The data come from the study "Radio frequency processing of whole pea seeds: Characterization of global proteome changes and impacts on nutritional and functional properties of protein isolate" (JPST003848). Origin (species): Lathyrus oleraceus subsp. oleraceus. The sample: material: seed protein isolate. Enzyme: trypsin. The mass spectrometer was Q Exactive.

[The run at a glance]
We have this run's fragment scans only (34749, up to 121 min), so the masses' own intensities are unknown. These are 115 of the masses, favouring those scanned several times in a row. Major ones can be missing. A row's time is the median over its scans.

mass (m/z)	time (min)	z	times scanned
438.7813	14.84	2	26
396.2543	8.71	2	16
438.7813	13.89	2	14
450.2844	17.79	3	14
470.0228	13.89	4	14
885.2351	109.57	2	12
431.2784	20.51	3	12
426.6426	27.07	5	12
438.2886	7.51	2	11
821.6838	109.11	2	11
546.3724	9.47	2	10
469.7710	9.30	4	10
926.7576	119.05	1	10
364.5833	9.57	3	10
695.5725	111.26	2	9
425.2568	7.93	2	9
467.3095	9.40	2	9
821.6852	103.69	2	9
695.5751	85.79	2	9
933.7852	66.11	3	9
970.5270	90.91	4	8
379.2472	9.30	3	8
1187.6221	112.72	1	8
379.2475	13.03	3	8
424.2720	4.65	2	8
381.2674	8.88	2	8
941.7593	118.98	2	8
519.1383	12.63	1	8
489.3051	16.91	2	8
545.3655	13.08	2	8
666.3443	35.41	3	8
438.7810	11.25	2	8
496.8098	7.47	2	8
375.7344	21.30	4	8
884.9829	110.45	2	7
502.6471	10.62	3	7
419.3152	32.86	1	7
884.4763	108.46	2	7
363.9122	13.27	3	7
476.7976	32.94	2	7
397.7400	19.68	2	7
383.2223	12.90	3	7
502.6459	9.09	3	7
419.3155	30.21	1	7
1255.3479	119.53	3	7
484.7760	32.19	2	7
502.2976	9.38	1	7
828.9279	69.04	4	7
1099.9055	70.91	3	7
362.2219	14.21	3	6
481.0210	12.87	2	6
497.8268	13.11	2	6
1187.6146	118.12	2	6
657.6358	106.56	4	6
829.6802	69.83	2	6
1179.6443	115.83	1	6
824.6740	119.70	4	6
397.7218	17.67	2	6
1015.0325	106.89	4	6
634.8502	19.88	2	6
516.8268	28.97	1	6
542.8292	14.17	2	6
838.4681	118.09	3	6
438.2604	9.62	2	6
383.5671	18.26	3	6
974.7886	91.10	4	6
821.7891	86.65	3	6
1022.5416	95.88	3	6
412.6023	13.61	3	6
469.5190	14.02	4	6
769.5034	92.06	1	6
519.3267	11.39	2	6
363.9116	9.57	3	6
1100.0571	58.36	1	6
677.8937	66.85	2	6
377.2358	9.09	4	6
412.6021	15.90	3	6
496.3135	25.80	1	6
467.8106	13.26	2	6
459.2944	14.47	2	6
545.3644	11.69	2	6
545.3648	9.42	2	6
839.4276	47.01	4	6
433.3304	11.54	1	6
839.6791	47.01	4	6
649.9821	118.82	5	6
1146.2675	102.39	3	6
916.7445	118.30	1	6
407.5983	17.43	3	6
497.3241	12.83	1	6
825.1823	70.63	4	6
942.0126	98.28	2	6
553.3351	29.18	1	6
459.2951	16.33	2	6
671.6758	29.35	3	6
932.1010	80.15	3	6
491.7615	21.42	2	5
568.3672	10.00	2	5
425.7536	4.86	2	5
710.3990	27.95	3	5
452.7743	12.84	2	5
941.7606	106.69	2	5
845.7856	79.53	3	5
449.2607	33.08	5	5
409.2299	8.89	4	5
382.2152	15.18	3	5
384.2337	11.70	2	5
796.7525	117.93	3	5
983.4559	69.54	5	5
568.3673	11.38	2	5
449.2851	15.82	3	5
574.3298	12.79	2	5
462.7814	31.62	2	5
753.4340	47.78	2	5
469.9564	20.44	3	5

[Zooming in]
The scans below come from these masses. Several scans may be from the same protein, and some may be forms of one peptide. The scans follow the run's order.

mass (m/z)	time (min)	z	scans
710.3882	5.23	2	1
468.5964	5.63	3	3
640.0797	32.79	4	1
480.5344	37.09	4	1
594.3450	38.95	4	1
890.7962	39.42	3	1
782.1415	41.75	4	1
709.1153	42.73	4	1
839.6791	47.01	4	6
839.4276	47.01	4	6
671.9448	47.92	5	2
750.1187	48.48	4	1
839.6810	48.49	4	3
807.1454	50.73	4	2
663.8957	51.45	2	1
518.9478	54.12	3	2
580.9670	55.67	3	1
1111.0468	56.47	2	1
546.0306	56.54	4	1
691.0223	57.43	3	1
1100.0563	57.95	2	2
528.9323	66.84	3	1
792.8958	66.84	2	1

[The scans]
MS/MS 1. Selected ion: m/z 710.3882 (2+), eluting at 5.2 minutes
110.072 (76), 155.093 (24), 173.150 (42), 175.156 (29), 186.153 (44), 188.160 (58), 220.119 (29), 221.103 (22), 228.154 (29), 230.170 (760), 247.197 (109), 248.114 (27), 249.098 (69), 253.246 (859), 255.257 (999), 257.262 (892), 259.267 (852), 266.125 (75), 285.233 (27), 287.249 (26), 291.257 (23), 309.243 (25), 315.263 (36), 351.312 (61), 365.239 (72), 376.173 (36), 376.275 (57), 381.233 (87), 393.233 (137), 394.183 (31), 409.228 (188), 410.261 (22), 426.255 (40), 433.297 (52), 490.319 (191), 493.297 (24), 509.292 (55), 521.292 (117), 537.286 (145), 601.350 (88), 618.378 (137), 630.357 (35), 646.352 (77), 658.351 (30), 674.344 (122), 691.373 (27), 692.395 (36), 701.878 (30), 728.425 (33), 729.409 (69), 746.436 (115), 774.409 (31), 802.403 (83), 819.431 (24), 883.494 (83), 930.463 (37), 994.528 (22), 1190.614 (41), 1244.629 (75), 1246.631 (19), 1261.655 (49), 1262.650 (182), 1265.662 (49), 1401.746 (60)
Interpretation: no confident match

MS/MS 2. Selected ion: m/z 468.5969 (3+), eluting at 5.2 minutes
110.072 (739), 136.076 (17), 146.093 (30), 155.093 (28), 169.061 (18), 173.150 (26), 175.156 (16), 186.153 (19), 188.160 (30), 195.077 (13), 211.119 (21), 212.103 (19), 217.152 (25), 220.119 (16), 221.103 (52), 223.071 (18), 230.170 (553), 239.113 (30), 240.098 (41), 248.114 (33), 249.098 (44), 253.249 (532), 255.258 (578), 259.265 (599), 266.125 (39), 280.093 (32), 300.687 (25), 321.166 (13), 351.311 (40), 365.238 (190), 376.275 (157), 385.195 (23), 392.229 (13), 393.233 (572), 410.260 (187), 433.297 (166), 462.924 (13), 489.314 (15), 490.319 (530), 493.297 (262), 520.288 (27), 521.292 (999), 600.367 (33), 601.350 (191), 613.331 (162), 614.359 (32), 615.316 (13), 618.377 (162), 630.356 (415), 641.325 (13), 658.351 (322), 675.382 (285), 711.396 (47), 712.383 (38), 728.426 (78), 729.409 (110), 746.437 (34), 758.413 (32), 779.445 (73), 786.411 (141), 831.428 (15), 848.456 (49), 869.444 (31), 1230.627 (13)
Interpretation: [TMT6plex]-YQHQQGGK[TMT6plex]
How sure: near certain, 99%
Source protein: Legumin A (LEGA, P02857) (or a close relative)
Marked peaks:
  110.072 H immonium
  136.076 Y immonium
  217.152 y2(2+)
  230.170 whole tag
  266.125 internal-QH
  321.166 b3-NH3(2+)
  365.238 a1
  376.275 y1
  385.195 b4-NH3(2+)
  393.233 b1
  433.297 y2
  462.924 parent-NH3(3+)
  490.319 y3
  493.297 a2
  521.292 b2
  600.367 y4-H2O
  601.350 y4-NH3
  618.377 y4
  630.356 a3
  641.325 b3-NH3
  658.351 b3
  729.409 y5-NH3
  746.437 y5
  758.413 a4
  786.411 b4

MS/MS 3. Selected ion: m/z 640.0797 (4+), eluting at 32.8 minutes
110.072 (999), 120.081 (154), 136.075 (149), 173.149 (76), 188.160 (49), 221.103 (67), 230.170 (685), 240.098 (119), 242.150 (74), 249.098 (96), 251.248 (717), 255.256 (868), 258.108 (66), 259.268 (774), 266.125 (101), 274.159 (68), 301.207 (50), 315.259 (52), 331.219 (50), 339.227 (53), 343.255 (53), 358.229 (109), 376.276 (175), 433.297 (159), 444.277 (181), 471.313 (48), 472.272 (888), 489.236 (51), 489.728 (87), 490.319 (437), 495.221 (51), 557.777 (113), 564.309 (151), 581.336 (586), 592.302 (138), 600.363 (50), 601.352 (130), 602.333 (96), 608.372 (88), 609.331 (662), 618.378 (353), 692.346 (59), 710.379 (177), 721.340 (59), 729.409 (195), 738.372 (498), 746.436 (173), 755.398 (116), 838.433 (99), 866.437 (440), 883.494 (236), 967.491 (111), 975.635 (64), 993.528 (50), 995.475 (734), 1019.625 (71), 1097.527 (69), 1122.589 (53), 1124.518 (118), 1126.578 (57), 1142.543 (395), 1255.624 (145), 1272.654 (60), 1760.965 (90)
Compared with scan 2, the neutral mass is about 1153.52 Da heavier. Shared peaks include scan 2's y1, y2, y3, y4 and y5.
Interpretation: [TMT6plex]-AGNHEQEFLQYQHQQGGK[TMT6plex]
How sure: near certain, 99%
Source protein: Legumin A (LEGA, P02857)
Marked peaks:
  110.072 H immonium
  120.081 F immonium
  136.075 Y immonium
  230.170 whole tag
  240.098 internal-EQ-H2O
  242.150 internal-LQ
  258.108 internal-EQ
  266.125 internal-QH
  301.207 b1
  358.229 b2
  376.276 y1
  433.297 y2
  444.277 a3
  472.272 b3
  489.236 b7-H2O(2+)
  489.728 b7-NH3(2+)
  490.319 y3
  581.336 a4
  592.302 b4-NH3
  600.363 y4-H2O
  601.352 y4-NH3
  609.331 b4
  618.378 y4
  692.346 b10(2+)
  710.379 a5
  721.340 b5-NH3
  729.409 y5-NH3
  738.372 b5
  746.436 y5
  838.433 a6
  866.437 b6
  883.494 y6
  995.475 b7
  1142.543 b8
  1255.624 b9

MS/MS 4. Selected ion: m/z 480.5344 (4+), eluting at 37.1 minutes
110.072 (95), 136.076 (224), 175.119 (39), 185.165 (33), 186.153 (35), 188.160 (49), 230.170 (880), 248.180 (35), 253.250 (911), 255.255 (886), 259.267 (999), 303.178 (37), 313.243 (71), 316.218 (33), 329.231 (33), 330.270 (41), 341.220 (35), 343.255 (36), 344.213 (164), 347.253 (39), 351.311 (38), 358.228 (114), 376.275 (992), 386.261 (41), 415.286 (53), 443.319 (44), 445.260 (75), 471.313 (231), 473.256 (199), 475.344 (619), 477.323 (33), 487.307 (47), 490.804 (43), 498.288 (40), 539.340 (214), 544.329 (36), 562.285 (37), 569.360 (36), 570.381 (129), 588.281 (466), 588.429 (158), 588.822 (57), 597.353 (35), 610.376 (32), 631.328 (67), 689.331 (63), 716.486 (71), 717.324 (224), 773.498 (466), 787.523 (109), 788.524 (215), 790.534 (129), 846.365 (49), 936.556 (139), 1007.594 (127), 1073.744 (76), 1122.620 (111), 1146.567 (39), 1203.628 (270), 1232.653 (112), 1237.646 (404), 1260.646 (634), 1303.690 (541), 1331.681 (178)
Interpretation: [TMT6plex]-NEDEEK[TMT6plex]GAIVK[TMT6plex]
How sure: near certain, 99%
Source protein: Legumin A (LEGA, P02857) (or a close relative)
Marked peaks:
  230.170 whole tag
  316.218 a1
  341.220 internal-GAIV
  344.213 b1
  376.275 y1
  445.260 a2
  473.256 b2
  475.344 y2
  544.329 internal-EK[TMT6plex]G
  588.281 b3
  588.429 y3
  689.331 a4
  716.486 y5
  717.324 b4
  846.365 b5
  1073.744 y6
  1203.628 b6
  1232.653 a7
  1260.646 b7
  1303.690 a8
  1331.681 b8

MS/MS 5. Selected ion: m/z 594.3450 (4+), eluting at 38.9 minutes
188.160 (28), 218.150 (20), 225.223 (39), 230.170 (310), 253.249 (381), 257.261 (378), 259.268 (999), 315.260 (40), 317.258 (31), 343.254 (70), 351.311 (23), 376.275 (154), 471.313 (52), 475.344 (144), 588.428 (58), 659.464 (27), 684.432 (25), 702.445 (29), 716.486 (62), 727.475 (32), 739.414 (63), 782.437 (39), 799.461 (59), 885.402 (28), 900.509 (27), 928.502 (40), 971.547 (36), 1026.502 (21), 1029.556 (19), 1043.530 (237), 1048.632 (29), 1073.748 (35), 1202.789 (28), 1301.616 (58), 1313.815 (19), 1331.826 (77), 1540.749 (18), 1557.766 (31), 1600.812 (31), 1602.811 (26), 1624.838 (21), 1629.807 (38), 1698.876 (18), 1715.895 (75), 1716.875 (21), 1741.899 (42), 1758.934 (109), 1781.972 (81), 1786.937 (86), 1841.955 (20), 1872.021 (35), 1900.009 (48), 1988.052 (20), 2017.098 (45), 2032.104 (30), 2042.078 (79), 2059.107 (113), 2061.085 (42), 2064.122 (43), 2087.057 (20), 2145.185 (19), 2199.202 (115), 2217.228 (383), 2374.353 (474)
Against scan 4, this peptide measures about 455.24 Da heavier. The peaks in common include that scan's y1, y2, y3, y5 and y6. Shifted by that mass: that scan's b1 to 799.461 (b5 here), b2 to 928.502 (b6 here), b3 to 1043.530 (b7 here), b5 to 1301.616 (b9 here), b7 to 1715.895 (b11 here).
Interpretation: [TMT6plex]-LQGRN[Deamidated]EDEEK[TMT6plex]GAIVK[TMT6plex]
How sure: near certain, 99%
Source protein: Legumin A (LEGA, P02857) (or a close relative)
Marked peaks:
  230.170 whole tag
  315.260 a1
  343.254 b1
  376.275 y1
  471.313 b2
  475.344 y2
  588.428 y3
  659.464 y4
  684.432 b4
  716.486 y5
  782.437 b5-NH3
  799.461 b5
  900.509 a6
  928.502 b6
  1026.502 b7-NH3
  1043.530 b7
  1073.748 y6
  1202.789 y7
  1301.616 b9
  1313.815 y8-H2O
  1331.826 y8
  1698.876 b11-NH3
  1715.895 b11
  1758.934 a12
  1786.937 b12
  1872.021 a13
  1900.009 b13
  2032.104 y14
  2374.353 parent

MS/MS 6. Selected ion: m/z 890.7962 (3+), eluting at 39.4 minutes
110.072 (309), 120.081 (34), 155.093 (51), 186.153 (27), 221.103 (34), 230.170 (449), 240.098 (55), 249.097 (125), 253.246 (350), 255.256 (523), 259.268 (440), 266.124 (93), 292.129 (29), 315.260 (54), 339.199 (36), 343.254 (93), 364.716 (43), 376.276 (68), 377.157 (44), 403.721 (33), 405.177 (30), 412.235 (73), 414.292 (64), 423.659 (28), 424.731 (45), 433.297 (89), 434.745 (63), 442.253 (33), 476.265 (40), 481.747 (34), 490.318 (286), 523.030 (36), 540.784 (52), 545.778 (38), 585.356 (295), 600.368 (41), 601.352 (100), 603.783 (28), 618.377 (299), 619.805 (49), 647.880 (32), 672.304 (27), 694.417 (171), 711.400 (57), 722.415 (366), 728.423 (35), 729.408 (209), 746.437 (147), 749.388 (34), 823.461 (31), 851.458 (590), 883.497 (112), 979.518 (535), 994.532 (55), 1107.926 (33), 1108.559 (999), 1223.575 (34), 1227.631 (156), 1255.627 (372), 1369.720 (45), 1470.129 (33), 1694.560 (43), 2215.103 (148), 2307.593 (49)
Relative to scan 3, the neutral mass is about 113.08 Da heavier. Recurring here: that scan's y1, y2, y3, y4, y5 and y6. Shifted by that mass: scan 3's b1 to 414.292 (b2 here), b3 to 585.356 (b4 here), b4 to 722.415 (b5 here), b5 to 851.458 (b6 here), b6 to 979.518 (b7 here).
Interpretation: [TMT6plex]-LAGNHEQEFLQYQHQQGGK[TMT6plex]
How sure: near certain, 99%
Source protein: Legumin A (LEGA, P02857)
Marked peaks:
  110.072 H immonium
  120.081 F immonium
  230.170 whole tag
  266.124 internal-QH
  292.129 internal-QY
  315.260 a1
  343.254 b1
  376.276 y1
  405.177 internal-QEF
  414.292 b2
  433.297 y2
  442.253 y6(2+)
  481.747 b7-NH3(2+)
  490.318 y3
  545.778 b8-H2O(2+)
  585.356 b4
  600.368 y4-H2O
  601.352 y4-NH3
  618.377 y4
  619.805 b9-NH3(2+)
  694.417 a5
  722.415 b5
  729.408 y5-NH3
  746.437 y5
  823.461 a6
  851.458 b6
  883.497 y6
  979.518 b7
  994.532 y7-NH3
  1108.559 b8
  1227.631 a9
  1255.627 b9

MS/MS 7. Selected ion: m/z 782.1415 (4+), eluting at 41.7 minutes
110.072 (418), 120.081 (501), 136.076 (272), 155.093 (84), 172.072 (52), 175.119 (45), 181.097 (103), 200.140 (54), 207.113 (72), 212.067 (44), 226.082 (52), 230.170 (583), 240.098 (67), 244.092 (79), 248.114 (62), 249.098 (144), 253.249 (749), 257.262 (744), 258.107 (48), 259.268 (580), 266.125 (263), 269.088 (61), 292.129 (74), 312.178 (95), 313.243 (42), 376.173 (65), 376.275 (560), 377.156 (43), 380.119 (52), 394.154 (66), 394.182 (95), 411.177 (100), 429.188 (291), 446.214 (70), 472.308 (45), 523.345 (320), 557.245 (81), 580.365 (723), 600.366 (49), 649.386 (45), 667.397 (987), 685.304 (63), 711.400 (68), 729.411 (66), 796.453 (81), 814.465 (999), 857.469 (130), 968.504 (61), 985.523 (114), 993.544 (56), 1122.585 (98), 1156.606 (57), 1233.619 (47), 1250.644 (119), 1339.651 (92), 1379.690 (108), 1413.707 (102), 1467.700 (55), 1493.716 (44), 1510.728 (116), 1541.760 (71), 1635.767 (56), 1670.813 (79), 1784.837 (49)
Interpretation: YQHQQGGK[TMT6plex]QEQENEGNNIFSGFK[TMT6plex]
How sure: near certain, 99%
Source protein: Legumin A (LEGA, P02857) (or a close relative)
Marked peaks:
  110.072 H immonium
  120.081 F immonium
  136.076 Y immonium
  172.072 internal-GN
  226.082 internal-EN-H2O
  230.170 whole tag
  240.098 internal-QE-H2O
  244.092 internal-EN
  258.107 internal-QE
  266.125 internal-QH
  292.129 b2
  376.275 y1
  394.182 internal-QHQ
  411.177 b3-H2O
  429.188 b3
  472.308 internal-GGK[TMT6plex]
  523.345 y2
  557.245 b4
  580.365 y3
  600.366 internal-QGGK[TMT6plex]
  649.386 y4-H2O
  667.397 y4
  685.304 b5
  796.453 y5-H2O
  814.465 y5
  1156.606 b8
  1413.707 b10
  1541.760 b11
  1670.813 b12
  1784.837 b13

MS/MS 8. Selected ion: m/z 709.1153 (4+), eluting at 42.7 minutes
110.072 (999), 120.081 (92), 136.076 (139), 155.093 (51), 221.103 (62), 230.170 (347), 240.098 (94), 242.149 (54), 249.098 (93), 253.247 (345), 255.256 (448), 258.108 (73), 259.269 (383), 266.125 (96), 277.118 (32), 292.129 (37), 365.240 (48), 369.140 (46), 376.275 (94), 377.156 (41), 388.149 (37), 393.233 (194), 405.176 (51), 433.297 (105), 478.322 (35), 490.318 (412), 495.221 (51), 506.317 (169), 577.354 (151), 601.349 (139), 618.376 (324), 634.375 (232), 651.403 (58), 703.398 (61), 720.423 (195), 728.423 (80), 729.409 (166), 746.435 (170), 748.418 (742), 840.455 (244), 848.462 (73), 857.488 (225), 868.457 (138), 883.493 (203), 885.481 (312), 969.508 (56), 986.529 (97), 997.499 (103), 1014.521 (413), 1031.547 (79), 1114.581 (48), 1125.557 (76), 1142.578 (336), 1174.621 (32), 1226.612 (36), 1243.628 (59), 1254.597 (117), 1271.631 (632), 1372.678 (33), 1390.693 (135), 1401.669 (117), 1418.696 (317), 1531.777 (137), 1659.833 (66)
Compared with scan 6, this peptide measures about 163.07 Da heavier. The peaks in common include scan 6's y1, y2, y3, y4, y5 and y6. Moved by the same mass: scan 6's b1 to 506.317 (b2 here), b2 to 577.354 (b3 here), b4 to 748.418 (b5 here), b5 to 885.481 (b6 here), b6 to 1014.521 (b7 here).
Interpretation: [TMT6plex]-YLAGNHEQEFLQYQHQQGGK[TMT6plex]
How sure: near certain, 99%
Source protein: Legumin A (LEGA, P02857)
Marked peaks:
  110.072 H immonium
  120.081 F immonium
  136.076 Y immonium
  230.170 whole tag
  240.098 internal-EQ-H2O
  242.149 internal-LQ
  258.108 internal-EQ
  266.125 internal-QH
  277.118 internal-EF
  292.129 internal-QY
  365.240 a1
  376.275 y1
  393.233 b1
  405.176 internal-QEF
  433.297 y2
  478.322 a2
  490.318 y3
  506.317 b2
  577.354 b3
  601.349 y4-NH3
  618.376 y4
  634.375 b4
  720.423 a5
  729.409 y5-NH3
  746.435 y5
  748.418 b5
  857.488 a6
  868.457 b6-NH3
  883.493 y6
  885.481 b6
  986.529 a7
  997.499 b7-NH3
  1014.521 b7
  1114.581 a8
  1125.557 b8-NH3
  1142.578 b8
  1174.621 y8
  1243.628 a9
  1254.597 b9-NH3
  1271.631 b9
  1390.693 a10
  1401.669 b10-NH3
  1418.696 b10
  1531.777 b11
  1659.833 b12

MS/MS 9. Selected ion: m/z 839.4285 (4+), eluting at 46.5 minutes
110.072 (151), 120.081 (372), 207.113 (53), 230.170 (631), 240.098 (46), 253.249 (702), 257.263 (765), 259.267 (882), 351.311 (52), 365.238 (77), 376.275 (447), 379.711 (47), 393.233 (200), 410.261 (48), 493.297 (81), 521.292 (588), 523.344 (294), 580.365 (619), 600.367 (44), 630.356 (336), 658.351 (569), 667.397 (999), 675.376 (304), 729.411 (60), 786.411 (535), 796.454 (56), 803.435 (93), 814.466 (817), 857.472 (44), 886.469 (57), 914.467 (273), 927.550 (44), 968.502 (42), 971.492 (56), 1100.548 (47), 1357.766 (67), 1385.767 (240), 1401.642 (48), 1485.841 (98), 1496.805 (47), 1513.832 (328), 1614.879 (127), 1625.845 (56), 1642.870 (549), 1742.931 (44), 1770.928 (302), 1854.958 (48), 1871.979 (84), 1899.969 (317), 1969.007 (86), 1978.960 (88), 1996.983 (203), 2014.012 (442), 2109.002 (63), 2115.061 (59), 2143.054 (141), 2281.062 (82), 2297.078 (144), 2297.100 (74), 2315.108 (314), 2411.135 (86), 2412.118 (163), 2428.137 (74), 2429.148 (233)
Relative to scan 7, the neutral mass is about 229.15 Da heavier. Recurring here: scan 7's y1, y2, y3, y4 and y5. Moved by the same mass: scan 7's b3 to 658.351, b4 to 786.411, b5 to 914.467, b8 to 1385.767, b10 to 1642.870.
Interpretation: [TMT6plex]-YQHQQGGK[TMT6plex]QEQENEGNNIFSGFK[TMT6plex]
How sure: very likely, 90%
Source protein: Legumin A (LEGA, P02857) (or a close relative)
Marked peaks:
  110.072 H immonium
  120.081 F immonium
  230.170 whole tag
  365.238 a1
  376.275 y1
  393.233 b1
  493.297 a2
  521.292 b2
  523.344 y2
  580.365 y3
  600.367 internal-QGGK[TMT6plex]
  630.356 a3
  658.351 b3
  667.397 y4
  786.411 b4
  796.454 y5-H2O
  814.466 y5
  886.469 a5
  914.467 b5
  927.550 y6
  971.492 b6
  1100.548 b15(2+)
  1357.766 a8
  1385.767 b8
  1485.841 a9
  1496.805 b9-NH3
  1513.832 b9
  1614.879 a10
  1625.845 b10-NH3
  1642.870 b10
  1742.931 a11
  1770.928 b11
  1871.979 a12
  1899.969 b12
  1996.983 b13-NH3
  2014.012 b13
  2115.061 a14
  2143.054 b14
  2297.100 b16-NH3
  2411.135 b17-NH3
  2412.118 b17-NH3 isotope

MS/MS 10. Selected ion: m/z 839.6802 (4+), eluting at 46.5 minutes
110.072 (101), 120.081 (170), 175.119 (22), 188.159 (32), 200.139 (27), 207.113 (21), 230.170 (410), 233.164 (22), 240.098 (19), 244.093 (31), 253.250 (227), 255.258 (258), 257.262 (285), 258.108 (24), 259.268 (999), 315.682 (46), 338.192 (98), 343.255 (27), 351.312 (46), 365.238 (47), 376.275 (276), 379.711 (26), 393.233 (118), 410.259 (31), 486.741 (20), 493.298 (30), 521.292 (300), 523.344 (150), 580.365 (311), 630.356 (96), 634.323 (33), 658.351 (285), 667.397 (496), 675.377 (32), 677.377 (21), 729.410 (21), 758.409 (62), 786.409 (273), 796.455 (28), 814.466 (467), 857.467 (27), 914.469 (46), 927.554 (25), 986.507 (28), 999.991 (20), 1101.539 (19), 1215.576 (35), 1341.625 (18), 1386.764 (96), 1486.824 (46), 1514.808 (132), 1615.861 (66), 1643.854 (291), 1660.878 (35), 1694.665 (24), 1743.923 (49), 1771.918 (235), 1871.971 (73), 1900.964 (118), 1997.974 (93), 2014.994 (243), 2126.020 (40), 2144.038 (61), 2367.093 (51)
Against scan 9, this peptide measures about 1.01 Da heavier. The peaks in common include that scan's b4, b5, y1, y2, y3, y4, y5 and y6. Shifted by that mass: scan 9's b9 to 1514.808, b10 to 1643.854, b11 to 1771.918, b12 to 1900.964, b13 to 2014.994.
Interpretation: [TMT6plex]-YQHQQGGK[TMT6plex]Q[Deamidated]EQENEGNNIFSGFK[TMT6plex]
How sure: toss-up, 50%
Not ruled out: [TMT6plex]-YQHQQ[Deamidated]GGK[TMT6plex]QEQENEGNNIFSGFK[TMT6plex], long shot, 25%
Source protein: Legumin A (LEGA, P02857) (or a close relative), if the peptide is right
Marked peaks (top candidate):
  110.072 H immonium
  120.081 F immonium
  230.170 whole tag
  240.098 internal-EQ-H2O
  244.093 internal-EN
  258.108 internal-EQ
  365.238 a1
  376.275 y1
  393.233 b1
  493.298 a2
  521.292 b2
  523.344 y2
  580.365 y3
  630.356 a3
  634.323 b12(3+)
  658.351 b3
  667.397 y4
  758.409 a4
  786.409 b4
  796.455 y5-H2O
  814.466 y5
  914.469 b5
  927.554 y6
  1486.824 a9
  1514.808 b9
  1615.861 a10
  1643.854 b10
  1743.923 a11
  1771.918 b11
  1900.964 b12
  1997.974 b13-NH3
  2014.994 b13
  2126.020 b14-H2O
  2144.038 b14

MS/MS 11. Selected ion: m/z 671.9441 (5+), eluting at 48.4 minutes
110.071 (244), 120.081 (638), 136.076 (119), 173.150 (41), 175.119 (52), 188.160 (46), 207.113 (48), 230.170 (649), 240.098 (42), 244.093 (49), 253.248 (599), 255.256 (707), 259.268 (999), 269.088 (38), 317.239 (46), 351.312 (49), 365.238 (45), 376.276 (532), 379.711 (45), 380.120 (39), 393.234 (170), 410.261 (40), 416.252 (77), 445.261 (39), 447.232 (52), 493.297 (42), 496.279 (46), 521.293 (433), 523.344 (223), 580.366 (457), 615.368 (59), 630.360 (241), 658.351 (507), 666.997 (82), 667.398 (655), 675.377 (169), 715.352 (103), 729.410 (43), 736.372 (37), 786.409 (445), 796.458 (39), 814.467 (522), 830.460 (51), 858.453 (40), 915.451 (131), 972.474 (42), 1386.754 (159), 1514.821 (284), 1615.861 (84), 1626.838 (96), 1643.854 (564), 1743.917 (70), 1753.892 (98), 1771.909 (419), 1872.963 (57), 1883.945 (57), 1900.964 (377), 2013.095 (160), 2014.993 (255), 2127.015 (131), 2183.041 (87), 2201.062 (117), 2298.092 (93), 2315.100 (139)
Relative to scan 9, this peptide measures about 1.00 Da heavier. Recurring here: scan 9's b2, b3, b4, y1, y2, y3, y4 and y5. Shifted by that mass: that scan's b5 to 915.451, b6 to 972.474, b8 to 1386.754, b9 to 1514.821, b10 to 1643.854.
Interpretation: [TMT6plex]-YQHQQ[Deamidated]GGK[TMT6plex]QEQENEGNNIFSGFK[TMT6plex]
How sure: near certain, 98%
Source protein: Legumin A (LEGA, P02857) (or a close relative)
Marked peaks:
  110.071 H immonium
  120.081 F immonium
  136.076 Y immonium
  230.170 whole tag
  244.093 internal-EN
  365.238 a1
  376.276 y1
  393.234 b1
  493.297 a2
  521.293 b2
  523.344 y2
  580.366 y3
  615.368 internal-K[TMT6plex]QE
  630.360 a3
  658.351 b3
  667.398 y4
  715.352 b14(3+)
  786.409 b4
  796.458 y5-H2O
  814.467 y5
  915.451 b5
  972.474 b6
  1386.754 b8
  1514.821 b9
  1615.861 a10
  1626.838 b10-NH3
  1643.854 b10
  1743.917 a11
  1753.892 b11-H2O
  1771.909 b11
  1872.963 a12
  1883.945 b12-NH3
  1900.964 b12
  2014.993 b13
  2127.015 b14-NH3
  2183.041 b15-H2O
  2201.062 b15
  2298.092 b16-NH3
  2315.100 b16

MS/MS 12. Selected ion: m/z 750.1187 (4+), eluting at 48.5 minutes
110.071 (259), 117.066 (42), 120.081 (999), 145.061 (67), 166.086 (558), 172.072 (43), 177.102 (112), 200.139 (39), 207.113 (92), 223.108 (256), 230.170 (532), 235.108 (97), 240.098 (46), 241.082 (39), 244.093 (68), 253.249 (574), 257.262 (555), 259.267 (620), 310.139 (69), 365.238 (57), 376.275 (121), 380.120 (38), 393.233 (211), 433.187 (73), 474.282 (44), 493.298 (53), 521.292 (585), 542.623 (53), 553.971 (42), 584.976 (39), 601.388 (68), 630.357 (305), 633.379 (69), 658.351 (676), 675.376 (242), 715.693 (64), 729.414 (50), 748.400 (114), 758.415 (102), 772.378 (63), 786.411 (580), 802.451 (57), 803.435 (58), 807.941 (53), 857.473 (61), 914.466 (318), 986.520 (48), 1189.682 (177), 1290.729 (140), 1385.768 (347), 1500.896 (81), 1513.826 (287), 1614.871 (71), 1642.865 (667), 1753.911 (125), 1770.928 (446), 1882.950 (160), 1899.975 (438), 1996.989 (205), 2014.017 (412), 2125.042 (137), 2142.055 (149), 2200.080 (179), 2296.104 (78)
Relative to scan 9, this peptide measures about 357.24 Da lighter. Recurring here: that scan's b4, b5, b8, b9, b10, b11, b12 and b13.
Interpretation: [TMT6plex]-YQHQQGGK[TMT6plex]QEQENEGNNIFSGF
How sure: near certain, 99%
Source protein: Legumin A (LEGA, P02857) (or a close relative)
Marked peaks:
  110.071 H immonium
  117.066 internal-SG-CO
  120.081 F immonium
  145.061 internal-SG
  166.086 y1
  172.072 internal-GN
  207.113 internal-FS-CO
  223.108 y2
  230.170 whole tag
  235.108 internal-FS
  244.093 internal-EN
  310.139 y3
  365.238 a1
  393.233 b1
  493.298 a2
  521.292 b2
  630.357 a3
  658.351 b3
  758.415 a4
  786.411 b4
  914.466 b5
  1385.768 b8
  1513.826 b9
  1614.871 a10
  1642.865 b10
  1753.911 b11-NH3
  1770.928 b11
  1882.950 b12-NH3
  1899.975 b12
  1996.989 b13-NH3
  2014.017 b13
  2125.042 b14-H2O
  2200.080 b15
  2296.104 b16-H2O

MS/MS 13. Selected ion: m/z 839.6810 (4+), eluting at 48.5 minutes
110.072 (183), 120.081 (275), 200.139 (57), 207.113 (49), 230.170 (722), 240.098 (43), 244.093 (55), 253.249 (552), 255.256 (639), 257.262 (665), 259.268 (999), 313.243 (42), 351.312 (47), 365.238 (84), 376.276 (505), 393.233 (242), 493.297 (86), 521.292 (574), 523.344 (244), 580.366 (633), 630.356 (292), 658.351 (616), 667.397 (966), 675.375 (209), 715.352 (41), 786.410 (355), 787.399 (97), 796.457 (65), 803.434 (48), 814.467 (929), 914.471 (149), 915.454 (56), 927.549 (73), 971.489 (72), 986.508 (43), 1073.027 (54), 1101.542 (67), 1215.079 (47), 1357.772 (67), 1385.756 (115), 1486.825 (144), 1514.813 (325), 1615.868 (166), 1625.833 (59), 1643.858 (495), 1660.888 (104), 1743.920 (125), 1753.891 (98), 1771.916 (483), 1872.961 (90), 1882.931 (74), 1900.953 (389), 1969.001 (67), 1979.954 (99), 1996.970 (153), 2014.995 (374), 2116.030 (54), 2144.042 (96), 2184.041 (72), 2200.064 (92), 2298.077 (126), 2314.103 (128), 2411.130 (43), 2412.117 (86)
Same neutral mass as scan 11, in a different charge state and at about the same time. A modification may sit on another residue here, which would move the fragments between the two sites. Recurring here: scan 11's b12, b13, b14(3+), y1, y2, y3, y4 and y5.
Interpretation: [TMT6plex]-YQHQQGGK[TMT6plex]Q[Deamidated]EQENEGNNIFSGFK[TMT6plex]
How sure: likely, 65%
Not ruled out: [TMT6plex]-YQHQQGGK[TMT6plex]QEQEN[Deamidated]EGNNIFSGFK[TMT6plex], long shot, 10%; [TMT6plex]-YQHQQGGK[TMT6plex]QEQENEGNN[Deamidated]IFSGFK[TMT6plex], long shot, 5%
Source protein: Legumin A (LEGA, P02857) (or a close relative), if the peptide is right
Marked peaks (top candidate):
  110.072 H immonium
  120.081 F immonium
  230.170 whole tag
  244.093 internal-EN
  365.238 a1
  376.276 y1
  393.233 b1
  493.297 a2
  521.292 b2
  523.344 y2
  580.366 y3
  630.356 a3
  658.351 b3
  667.397 y4
  715.352 b14(3+)
  786.410 b4
  796.457 y5-H2O
  814.467 y5
  914.471 b5
  927.549 y6
  971.489 b6
  1215.079 b17(2+)
  1486.825 a9
  1514.813 b9
  1615.868 a10
  1625.833 b10-H2O
  1643.858 b10
  1743.920 a11
  1753.891 b11-H2O
  1771.916 b11
  1872.961 a12
  1882.931 b12-H2O
  1900.953 b12
  2014.995 b13
  2144.042 b14
  2184.041 b15-NH3
  2298.077 b16-NH3
  2411.130 b17-H2O
  2412.117 b17-NH3

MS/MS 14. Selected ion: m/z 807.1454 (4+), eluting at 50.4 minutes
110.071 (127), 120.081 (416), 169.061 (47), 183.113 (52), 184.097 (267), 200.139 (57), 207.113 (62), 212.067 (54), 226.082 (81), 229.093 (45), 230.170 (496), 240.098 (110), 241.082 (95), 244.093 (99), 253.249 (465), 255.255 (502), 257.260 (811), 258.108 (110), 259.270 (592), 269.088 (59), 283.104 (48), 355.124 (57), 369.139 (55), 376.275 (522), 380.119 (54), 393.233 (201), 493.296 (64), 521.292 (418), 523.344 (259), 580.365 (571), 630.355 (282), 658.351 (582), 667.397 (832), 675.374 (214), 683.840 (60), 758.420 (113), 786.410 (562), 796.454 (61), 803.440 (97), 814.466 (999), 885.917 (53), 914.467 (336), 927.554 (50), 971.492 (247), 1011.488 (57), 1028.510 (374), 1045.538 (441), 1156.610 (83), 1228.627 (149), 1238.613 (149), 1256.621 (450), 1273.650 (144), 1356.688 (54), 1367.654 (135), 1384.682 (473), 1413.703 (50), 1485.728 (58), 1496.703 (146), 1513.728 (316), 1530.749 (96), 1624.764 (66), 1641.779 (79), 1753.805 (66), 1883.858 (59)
Relative to scan 7, this peptide measures about 100.02 Da heavier. Shared peaks include that scan's y1, y2, y3, y4 and y5. Shifted by that mass: that scan's b8 to 1256.621, b10 to 1513.728, b11 to 1641.779.
Interpretation: [TMT6plex]-YQHQQGGK[Succinyl]QEQENEGNNIFSGFK[TMT6plex]
How sure: very likely, 90%
Source protein: Legumin A (LEGA, P02857) (or a close relative)
Marked peaks:
  110.071 H immonium
  120.081 F immonium
  226.082 internal-EN-H2O
  229.093 internal-NN
  230.170 whole tag
  240.098 internal-QE-H2O
  244.093 internal-EN
  258.108 internal-QE
  376.275 y1
  393.233 b1
  493.296 a2
  521.292 b2
  523.344 y2
  580.365 y3
  630.355 a3
  658.351 b3
  667.397 y4
  683.840 b9-H2O(2+)
  786.410 b4
  796.454 y5-H2O
  814.466 y5
  885.917 b12(2+)
  914.467 b5
  927.554 y6
  971.492 b6
  1011.488 b7-NH3
  1028.510 b7
  1228.627 a8
  1238.613 b8-H2O
  1256.621 b8
  1356.688 a9
  1367.654 b9-NH3
  1384.682 b9
  1485.728 a10
  1496.703 b10-NH3
  1513.728 b10
  1624.764 b11-NH3
  1641.779 b11
  1753.805 b12-NH3

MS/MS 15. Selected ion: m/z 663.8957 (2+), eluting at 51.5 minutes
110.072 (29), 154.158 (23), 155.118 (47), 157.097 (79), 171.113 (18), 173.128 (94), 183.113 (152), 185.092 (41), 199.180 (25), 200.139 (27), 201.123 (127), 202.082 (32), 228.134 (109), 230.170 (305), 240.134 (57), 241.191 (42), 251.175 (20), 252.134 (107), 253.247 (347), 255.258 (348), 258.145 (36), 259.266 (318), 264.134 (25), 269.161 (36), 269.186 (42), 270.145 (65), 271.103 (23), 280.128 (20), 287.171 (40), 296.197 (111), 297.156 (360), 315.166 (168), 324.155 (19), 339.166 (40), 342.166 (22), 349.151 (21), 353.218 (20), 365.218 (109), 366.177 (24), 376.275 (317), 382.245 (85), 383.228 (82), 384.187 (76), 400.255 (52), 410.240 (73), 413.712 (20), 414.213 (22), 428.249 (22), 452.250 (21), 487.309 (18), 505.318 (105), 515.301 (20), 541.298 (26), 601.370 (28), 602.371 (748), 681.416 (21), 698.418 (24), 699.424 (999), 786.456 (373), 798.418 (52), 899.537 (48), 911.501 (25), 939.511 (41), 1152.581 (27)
Interpretation: GGLSIISPPEK[TMT6plex]
How sure: near certain, 99%
Source protein: Legumin A (LEGA, P02857) (or a close relative)
Marked peaks:
  157.097 internal-SP-CO
  171.113 internal-GL
  173.128 internal-LS-CO
  183.113 internal-LS-H2O
  185.092 internal-SP
  200.139 a3
  201.123 internal-LS
  228.134 b3
  230.170 whole tag
  240.134 internal-GLS-H2O
  258.145 internal-GLS
  287.171 a4
  297.156 b4-H2O
  315.166 b4
  324.155 internal-PPE
  376.275 y1
  400.255 a5
  410.240 b5-H2O
  428.249 b5
  487.309 y2-H2O
  505.318 y2
  602.371 y3
  681.416 y4-H2O
  699.424 y4
  786.456 y5
  899.537 y6

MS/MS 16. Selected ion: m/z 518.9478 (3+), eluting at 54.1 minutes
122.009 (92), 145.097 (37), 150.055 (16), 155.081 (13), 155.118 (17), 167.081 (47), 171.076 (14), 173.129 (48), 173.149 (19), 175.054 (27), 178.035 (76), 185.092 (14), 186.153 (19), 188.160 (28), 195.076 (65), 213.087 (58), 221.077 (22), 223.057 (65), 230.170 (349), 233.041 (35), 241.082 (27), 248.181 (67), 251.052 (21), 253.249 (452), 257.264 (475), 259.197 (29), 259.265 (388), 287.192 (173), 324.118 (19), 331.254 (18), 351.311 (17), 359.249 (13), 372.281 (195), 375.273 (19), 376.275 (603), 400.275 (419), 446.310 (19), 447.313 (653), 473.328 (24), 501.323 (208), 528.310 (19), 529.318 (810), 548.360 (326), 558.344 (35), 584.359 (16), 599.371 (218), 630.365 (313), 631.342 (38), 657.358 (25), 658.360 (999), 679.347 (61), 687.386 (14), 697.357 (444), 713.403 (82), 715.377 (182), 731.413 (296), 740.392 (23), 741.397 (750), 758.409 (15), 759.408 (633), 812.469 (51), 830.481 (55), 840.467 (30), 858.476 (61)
Interpretation: [+229.1629]-GLEETVC[+45.9877]TAK[+229.1629]
How sure: very likely, 90%
Source protein: Legumin A (LEGA, P02857) (or a close relative)
Marked peaks:
  223.057 internal-C[+45.9877]T-CO
  230.170 whole tag
  233.041 internal-C[+45.9877]T-H2O
  251.052 internal-C[+45.9877]T
  259.197 a1
  287.192 b1
  359.249 y1-NH3
  372.281 a2
  376.275 y1
  400.275 b2
  447.313 y2
  501.323 a3
  529.318 b3
  548.360 y3
  630.365 a4
  658.360 b4
  679.347 y4-H2O
  697.357 y4
  731.413 a5
  741.397 b5-H2O
  759.408 b5
  830.481 a6
  840.467 b6-H2O
  858.476 b6

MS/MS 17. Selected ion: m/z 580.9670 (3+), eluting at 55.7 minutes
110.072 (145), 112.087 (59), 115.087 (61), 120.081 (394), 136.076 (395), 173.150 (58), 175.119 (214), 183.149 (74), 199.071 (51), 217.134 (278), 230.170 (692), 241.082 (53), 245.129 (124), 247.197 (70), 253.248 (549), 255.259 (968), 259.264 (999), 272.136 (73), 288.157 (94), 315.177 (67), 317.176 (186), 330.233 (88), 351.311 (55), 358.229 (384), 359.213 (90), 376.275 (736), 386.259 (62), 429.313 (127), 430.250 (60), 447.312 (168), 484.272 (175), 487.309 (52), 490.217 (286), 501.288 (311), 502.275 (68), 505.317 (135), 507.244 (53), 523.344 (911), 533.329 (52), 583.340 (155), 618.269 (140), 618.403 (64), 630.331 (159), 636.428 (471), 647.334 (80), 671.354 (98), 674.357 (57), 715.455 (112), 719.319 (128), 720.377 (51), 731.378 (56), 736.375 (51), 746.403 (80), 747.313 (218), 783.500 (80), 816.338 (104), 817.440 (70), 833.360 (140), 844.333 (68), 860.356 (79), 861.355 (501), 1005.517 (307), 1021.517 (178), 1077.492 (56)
Interpretation: [TMT6plex]-RDYLEDAFNVNR
How sure: very likely, 90%
Source protein: Legumin A (LEGA, P02857)
Marked peaks:
  112.087 R-NH3 immonium
  120.081 F immonium
  136.076 Y immonium
  175.119 y1
  230.170 whole tag
  272.136 y2-NH3
  484.272 b2-NH3
  502.275 y4
  647.334 b3-NH3
  720.377 y6
  1021.517 b6

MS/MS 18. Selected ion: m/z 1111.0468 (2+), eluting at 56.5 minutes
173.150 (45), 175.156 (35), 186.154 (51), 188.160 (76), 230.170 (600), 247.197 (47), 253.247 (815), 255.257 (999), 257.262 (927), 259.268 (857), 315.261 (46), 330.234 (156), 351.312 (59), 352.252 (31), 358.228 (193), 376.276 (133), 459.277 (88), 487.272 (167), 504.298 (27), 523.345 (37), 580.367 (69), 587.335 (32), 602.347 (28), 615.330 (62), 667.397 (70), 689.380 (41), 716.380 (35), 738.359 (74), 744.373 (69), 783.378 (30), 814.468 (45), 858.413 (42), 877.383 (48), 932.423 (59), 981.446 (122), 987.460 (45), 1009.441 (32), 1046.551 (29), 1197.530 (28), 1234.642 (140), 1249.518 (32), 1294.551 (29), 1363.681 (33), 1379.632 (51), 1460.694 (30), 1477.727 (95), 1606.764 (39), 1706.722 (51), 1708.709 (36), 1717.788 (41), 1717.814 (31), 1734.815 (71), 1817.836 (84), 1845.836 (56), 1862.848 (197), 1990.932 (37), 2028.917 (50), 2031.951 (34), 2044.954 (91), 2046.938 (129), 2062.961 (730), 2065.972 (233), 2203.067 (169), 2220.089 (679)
Relative to scan 7, this peptide measures about 904.46 Da lighter. Shared peaks include that scan's y1, y2, y3, y4 and y5.
Interpretation: [TMT6plex]-QEQENEGNNIFSGFK[TMT6plex] + a sodium ion in place of a proton (+21.982 Da) (site open)
How sure: very likely, 90%
Source protein: Legumin A (LEGA, P02857) (or a close relative)
Marked peaks:
  230.170 whole tag
  330.234 a1
  358.228 b1
  376.276 y1
  459.277 a2
  487.272 b2
  523.345 y2
  580.367 y3
  587.335 a3
  615.330 b3
  667.397 y4
  716.380 a4
  744.373 b4
  814.468 y5
  858.413 b5
  981.446 a6
  1009.441 b6
  1294.551 b9
  1363.681 y10
  1460.694 y11-NH3
  1477.727 y11
  1606.764 y12
  1717.788 y13-NH3
  1734.815 y13
  1817.836 a14
  1845.836 b14

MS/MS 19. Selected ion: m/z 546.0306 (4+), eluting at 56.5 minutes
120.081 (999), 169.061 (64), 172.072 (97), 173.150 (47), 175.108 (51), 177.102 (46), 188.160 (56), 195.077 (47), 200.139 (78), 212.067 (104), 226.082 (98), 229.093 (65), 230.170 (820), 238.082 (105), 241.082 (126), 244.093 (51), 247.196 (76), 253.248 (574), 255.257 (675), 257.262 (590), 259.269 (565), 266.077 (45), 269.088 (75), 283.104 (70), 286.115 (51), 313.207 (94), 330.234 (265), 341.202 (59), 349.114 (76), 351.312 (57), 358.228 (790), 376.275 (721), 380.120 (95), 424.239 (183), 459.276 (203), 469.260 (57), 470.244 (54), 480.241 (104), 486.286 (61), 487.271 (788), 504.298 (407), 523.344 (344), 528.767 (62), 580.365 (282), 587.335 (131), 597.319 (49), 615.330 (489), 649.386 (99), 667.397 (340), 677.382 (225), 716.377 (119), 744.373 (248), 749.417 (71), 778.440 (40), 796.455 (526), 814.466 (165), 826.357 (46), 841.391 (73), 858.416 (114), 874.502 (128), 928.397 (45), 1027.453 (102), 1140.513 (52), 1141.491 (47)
Interpretation: not identified

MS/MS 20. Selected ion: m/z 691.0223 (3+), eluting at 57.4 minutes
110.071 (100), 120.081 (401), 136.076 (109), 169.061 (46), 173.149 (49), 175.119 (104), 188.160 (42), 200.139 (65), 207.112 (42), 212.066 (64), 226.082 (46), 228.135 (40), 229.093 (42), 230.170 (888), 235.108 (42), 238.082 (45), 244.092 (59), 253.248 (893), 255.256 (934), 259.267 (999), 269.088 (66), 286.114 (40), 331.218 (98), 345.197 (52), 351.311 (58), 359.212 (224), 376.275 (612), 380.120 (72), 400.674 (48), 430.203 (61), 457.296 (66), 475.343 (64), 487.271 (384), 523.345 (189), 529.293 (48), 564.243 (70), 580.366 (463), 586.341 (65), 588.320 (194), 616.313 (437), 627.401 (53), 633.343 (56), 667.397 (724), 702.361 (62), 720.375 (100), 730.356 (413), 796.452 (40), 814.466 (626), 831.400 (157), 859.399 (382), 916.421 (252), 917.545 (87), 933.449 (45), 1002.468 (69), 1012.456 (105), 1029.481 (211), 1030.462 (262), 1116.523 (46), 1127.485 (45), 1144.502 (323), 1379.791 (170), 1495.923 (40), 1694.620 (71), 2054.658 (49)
Against scan 7, this peptide measures about 1054.49 Da lighter. Shared peaks include scan 7's y1, y2, y3, y4 and y5. Moved by the same mass: that scan's b10 to 359.212 (b1 here), b11 to 487.271 (b2 here), b12 to 616.313 (b3 here), b13 to 730.356 (b4 here).
Interpretation: [TMT6plex]-EQENEGNNIFSGFK[TMT6plex]
How sure: near certain, 99%
Source protein: Legumin A (LEGA, P02857) (or a close relative)
Marked peaks:
  120.081 F immonium
  200.139 internal-NI-CO
  207.112 internal-FS-CO
  226.082 internal-EN-H2O
  228.135 internal-NI
  229.093 internal-NN
  230.170 whole tag
  235.108 internal-FS
  244.092 internal-EN
  286.114 internal-GNN
  331.218 a1
  359.212 b1
  376.275 y1
  487.271 b2
  523.345 y2
  580.366 y3
  588.320 a3
  616.313 b3
  667.397 y4
  702.361 a4
  730.356 b4
  796.452 y5-H2O
  814.466 y5
  831.400 a5
  859.399 b5
  916.421 b6
  1002.468 a7
  1012.456 b7-H2O
  1030.462 b7
  1127.485 b8-NH3
  1144.502 b8

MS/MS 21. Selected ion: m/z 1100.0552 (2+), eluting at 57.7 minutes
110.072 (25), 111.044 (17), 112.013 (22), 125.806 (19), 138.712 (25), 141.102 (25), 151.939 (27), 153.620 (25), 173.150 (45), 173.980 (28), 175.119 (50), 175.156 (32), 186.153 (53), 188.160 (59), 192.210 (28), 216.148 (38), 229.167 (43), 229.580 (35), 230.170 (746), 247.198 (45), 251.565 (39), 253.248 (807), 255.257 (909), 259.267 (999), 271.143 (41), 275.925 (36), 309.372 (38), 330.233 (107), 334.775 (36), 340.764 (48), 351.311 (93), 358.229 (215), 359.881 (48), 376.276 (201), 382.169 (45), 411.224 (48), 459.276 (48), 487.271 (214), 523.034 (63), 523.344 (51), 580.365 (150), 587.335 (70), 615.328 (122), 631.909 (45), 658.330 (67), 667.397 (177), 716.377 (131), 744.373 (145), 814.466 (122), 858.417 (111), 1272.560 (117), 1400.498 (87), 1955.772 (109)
Compared with scan 18, this peptide measures about 21.98 Da lighter. Recurring here: that scan's b3, b4, b5, y1, y2, y3, y4 and y5. Shifted by that mass: scan 18's b9 to 1272.560.
Interpretation: [TMT6plex]-QEQENEGNNIFSGFK[TMT6plex]
How sure: near certain, 99%
Source protein: Legumin A (LEGA, P02857) (or a close relative)
Marked peaks:
  230.170 whole tag
  330.233 a1
  358.229 b1
  376.276 y1
  459.276 a2
  487.271 b2
  523.344 y2
  580.365 y3
  587.335 a3
  615.328 b3
  667.397 y4
  716.377 a4
  744.373 b4
  814.466 y5
  858.417 b5
  1272.560 b9

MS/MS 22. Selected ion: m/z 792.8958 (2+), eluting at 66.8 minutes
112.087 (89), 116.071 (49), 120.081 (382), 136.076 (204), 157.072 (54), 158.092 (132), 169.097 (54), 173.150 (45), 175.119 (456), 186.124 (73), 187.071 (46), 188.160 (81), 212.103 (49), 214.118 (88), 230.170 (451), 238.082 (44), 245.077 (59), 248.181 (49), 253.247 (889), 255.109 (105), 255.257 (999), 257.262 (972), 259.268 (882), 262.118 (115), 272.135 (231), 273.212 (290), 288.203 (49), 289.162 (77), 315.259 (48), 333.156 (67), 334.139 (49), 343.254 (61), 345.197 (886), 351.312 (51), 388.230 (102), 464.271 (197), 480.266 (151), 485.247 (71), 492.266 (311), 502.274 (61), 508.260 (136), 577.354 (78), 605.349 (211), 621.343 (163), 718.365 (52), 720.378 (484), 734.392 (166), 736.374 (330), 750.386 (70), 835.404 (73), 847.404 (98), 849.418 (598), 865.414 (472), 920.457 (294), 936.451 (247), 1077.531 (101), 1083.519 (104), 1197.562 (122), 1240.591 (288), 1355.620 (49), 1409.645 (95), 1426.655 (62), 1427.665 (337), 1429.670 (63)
Against scan 17, this peptide measures about 156.10 Da lighter. Shared peaks include scan 17's y1, y4 and y6. Shifted by that mass: that scan's b6 to 865.414 (b5 here).
Interpretation: [TMT6plex]-DYLEDAFNVNR
How sure: near certain, 99%
Source protein: Legumin A (LEGA, P02857)
Marked peaks:
  112.087 R-NH3 immonium
  120.081 F immonium
  136.076 Y immonium
  158.092 y1-NH3
  175.119 y1
  230.170 whole tag
  272.135 y2-NH3
  289.162 y2
  333.156 internal-AFN
  334.139 internal-DAF
  345.197 b1
  388.230 y3
  480.266 a2
  485.247 y4-NH3
  502.274 y4
  508.260 b2
  621.343 b3
  720.378 y6
  750.386 b4
  835.404 y7
  847.404 b5-H2O
  865.414 b5
  936.451 b6
  1077.531 y9
  1083.519 b7
  1197.562 b8
  1240.591 y10

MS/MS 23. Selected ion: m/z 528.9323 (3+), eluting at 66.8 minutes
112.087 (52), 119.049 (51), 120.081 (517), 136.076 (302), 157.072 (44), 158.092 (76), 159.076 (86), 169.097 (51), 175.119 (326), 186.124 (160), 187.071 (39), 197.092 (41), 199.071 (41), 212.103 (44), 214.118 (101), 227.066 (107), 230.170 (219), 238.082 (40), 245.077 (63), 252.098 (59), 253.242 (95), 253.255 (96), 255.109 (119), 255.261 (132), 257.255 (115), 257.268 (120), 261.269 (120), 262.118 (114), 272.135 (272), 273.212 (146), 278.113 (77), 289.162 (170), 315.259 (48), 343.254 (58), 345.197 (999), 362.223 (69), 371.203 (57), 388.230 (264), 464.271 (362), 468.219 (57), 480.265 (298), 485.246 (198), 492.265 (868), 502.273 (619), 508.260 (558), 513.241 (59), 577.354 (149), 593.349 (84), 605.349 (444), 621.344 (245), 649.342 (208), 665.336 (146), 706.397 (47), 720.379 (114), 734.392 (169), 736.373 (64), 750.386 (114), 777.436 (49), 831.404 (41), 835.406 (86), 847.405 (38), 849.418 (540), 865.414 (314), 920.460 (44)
The same neutral mass as scan 22, in a different charge state and at about the same time. The peaks in common include scan 22's b4, b5, y1, y2, y3, y4, y6 and y7.
Interpretation: [TMT6plex]-DYLEDAFNVNR
How sure: near certain, 99%
Source protein: Legumin A (LEGA, P02857)
Marked peaks:
  112.087 R-NH3 immonium
  120.081 F immonium
  136.076 Y immonium
  158.092 y1-NH3
  159.076 internal-DA-CO
  175.119 y1
  186.124 internal-NV-CO
  187.071 internal-DA
  214.118 internal-NV
  227.066 internal-ED-H2O
  230.170 whole tag
  245.077 internal-ED
  262.118 internal-FN
  272.135 y2-NH3
  289.162 y2
  345.197 b1
  371.203 y3-NH3
  388.230 y3
  480.265 a2
  485.246 y4-NH3
  502.273 y4
  508.260 b2
  593.349 a3
  621.344 b3
  649.342 y5
  720.379 y6
  750.386 b4
  835.406 y7
  847.405 b5-H2O
  865.414 b5

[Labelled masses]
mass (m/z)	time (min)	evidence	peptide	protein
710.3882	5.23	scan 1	no label	-
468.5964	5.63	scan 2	[TMT6plex]-YQHQQGGK[TMT6plex]	LEGA (or a close relative)
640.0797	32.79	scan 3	[TMT6plex]-AGNHEQEFLQYQHQQGGK[TMT6plex]	LEGA
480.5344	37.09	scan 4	[TMT6plex]-NEDEEK[TMT6plex]GAIVK[TMT6plex]	LEGA (or a close relative)
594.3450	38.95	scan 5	[TMT6plex]-LQGRN[Deamidated]EDEEK[TMT6plex]GAIVK[TMT6plex]	LEGA (or a close relative)
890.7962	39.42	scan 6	[TMT6plex]-LAGNHEQEFLQYQHQQGGK[TMT6plex]	LEGA
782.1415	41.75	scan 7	YQHQQGGK[TMT6plex]QEQENEGNNIFSGFK[TMT6plex]	LEGA (or a close relative)
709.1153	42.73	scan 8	[TMT6plex]-YLAGNHEQEFLQYQHQQGGK[TMT6plex]	LEGA
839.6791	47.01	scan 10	[TMT6plex]-YQHQQGGK[TMT6plex]Q[Deamidated]EQENEGNNIFSGFK[TMT6plex] (uncertain)	LEGA (or a close relative), if the peptide is right
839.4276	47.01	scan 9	[TMT6plex]-YQHQQGGK[TMT6plex]QEQENEGNNIFSGFK[TMT6plex]	LEGA (or a close relative)
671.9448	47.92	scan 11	[TMT6plex]-YQHQQ[Deamidated]GGK[TMT6plex]QEQENEGNNIFSGFK[TMT6plex]	LEGA (or a close relative)
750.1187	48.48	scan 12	[TMT6plex]-YQHQQGGK[TMT6plex]QEQENEGNNIFSGF	LEGA (or a close relative)
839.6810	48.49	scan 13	[TMT6plex]-YQHQQGGK[TMT6plex]Q[Deamidated]EQENEGNNIFSGFK[TMT6plex] (uncertain)	LEGA (or a close relative), if the peptide is right
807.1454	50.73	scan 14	[TMT6plex]-YQHQQGGK[Succinyl]QEQENEGNNIFSGFK[TMT6plex]	LEGA (or a close relative)
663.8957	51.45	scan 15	GGLSIISPPEK[TMT6plex]	LEGA (or a close relative)
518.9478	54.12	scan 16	[+229.1629]-GLEETVC[+45.9877]TAK[+229.1629]	LEGA (or a close relative)
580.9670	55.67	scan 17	[TMT6plex]-RDYLEDAFNVNR	LEGA
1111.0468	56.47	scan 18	[TMT6plex]-QEQENEGNNIFSGFK[TMT6plex] with a sodium ion in place of a proton (+21.982 Da); the site is not settled	LEGA (or a close relative)
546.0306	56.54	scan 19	no label	-
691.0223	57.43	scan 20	[TMT6plex]-EQENEGNNIFSGFK[TMT6plex]	LEGA (or a close relative)
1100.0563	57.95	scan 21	[TMT6plex]-QEQENEGNNIFSGFK[TMT6plex]	LEGA (or a close relative)
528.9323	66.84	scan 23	[TMT6plex]-DYLEDAFNVNR	LEGA
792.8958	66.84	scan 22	[TMT6plex]-DYLEDAFNVNR	LEGA

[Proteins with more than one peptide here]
- Scans 2, 3, 4, 5, 6, 7, 8, 9, 11, 12, 14, 15, 16, 17, 18, 20, 21, 22 and 23: 14 peptides of Legumin A (LEGA, P02857). These scans cover residues 182-228, 234-248, 251-261 and 333-342 of its 517 residues. 9 of the peptides could also come from a close relative. Scans 10 and 13 may belong here too.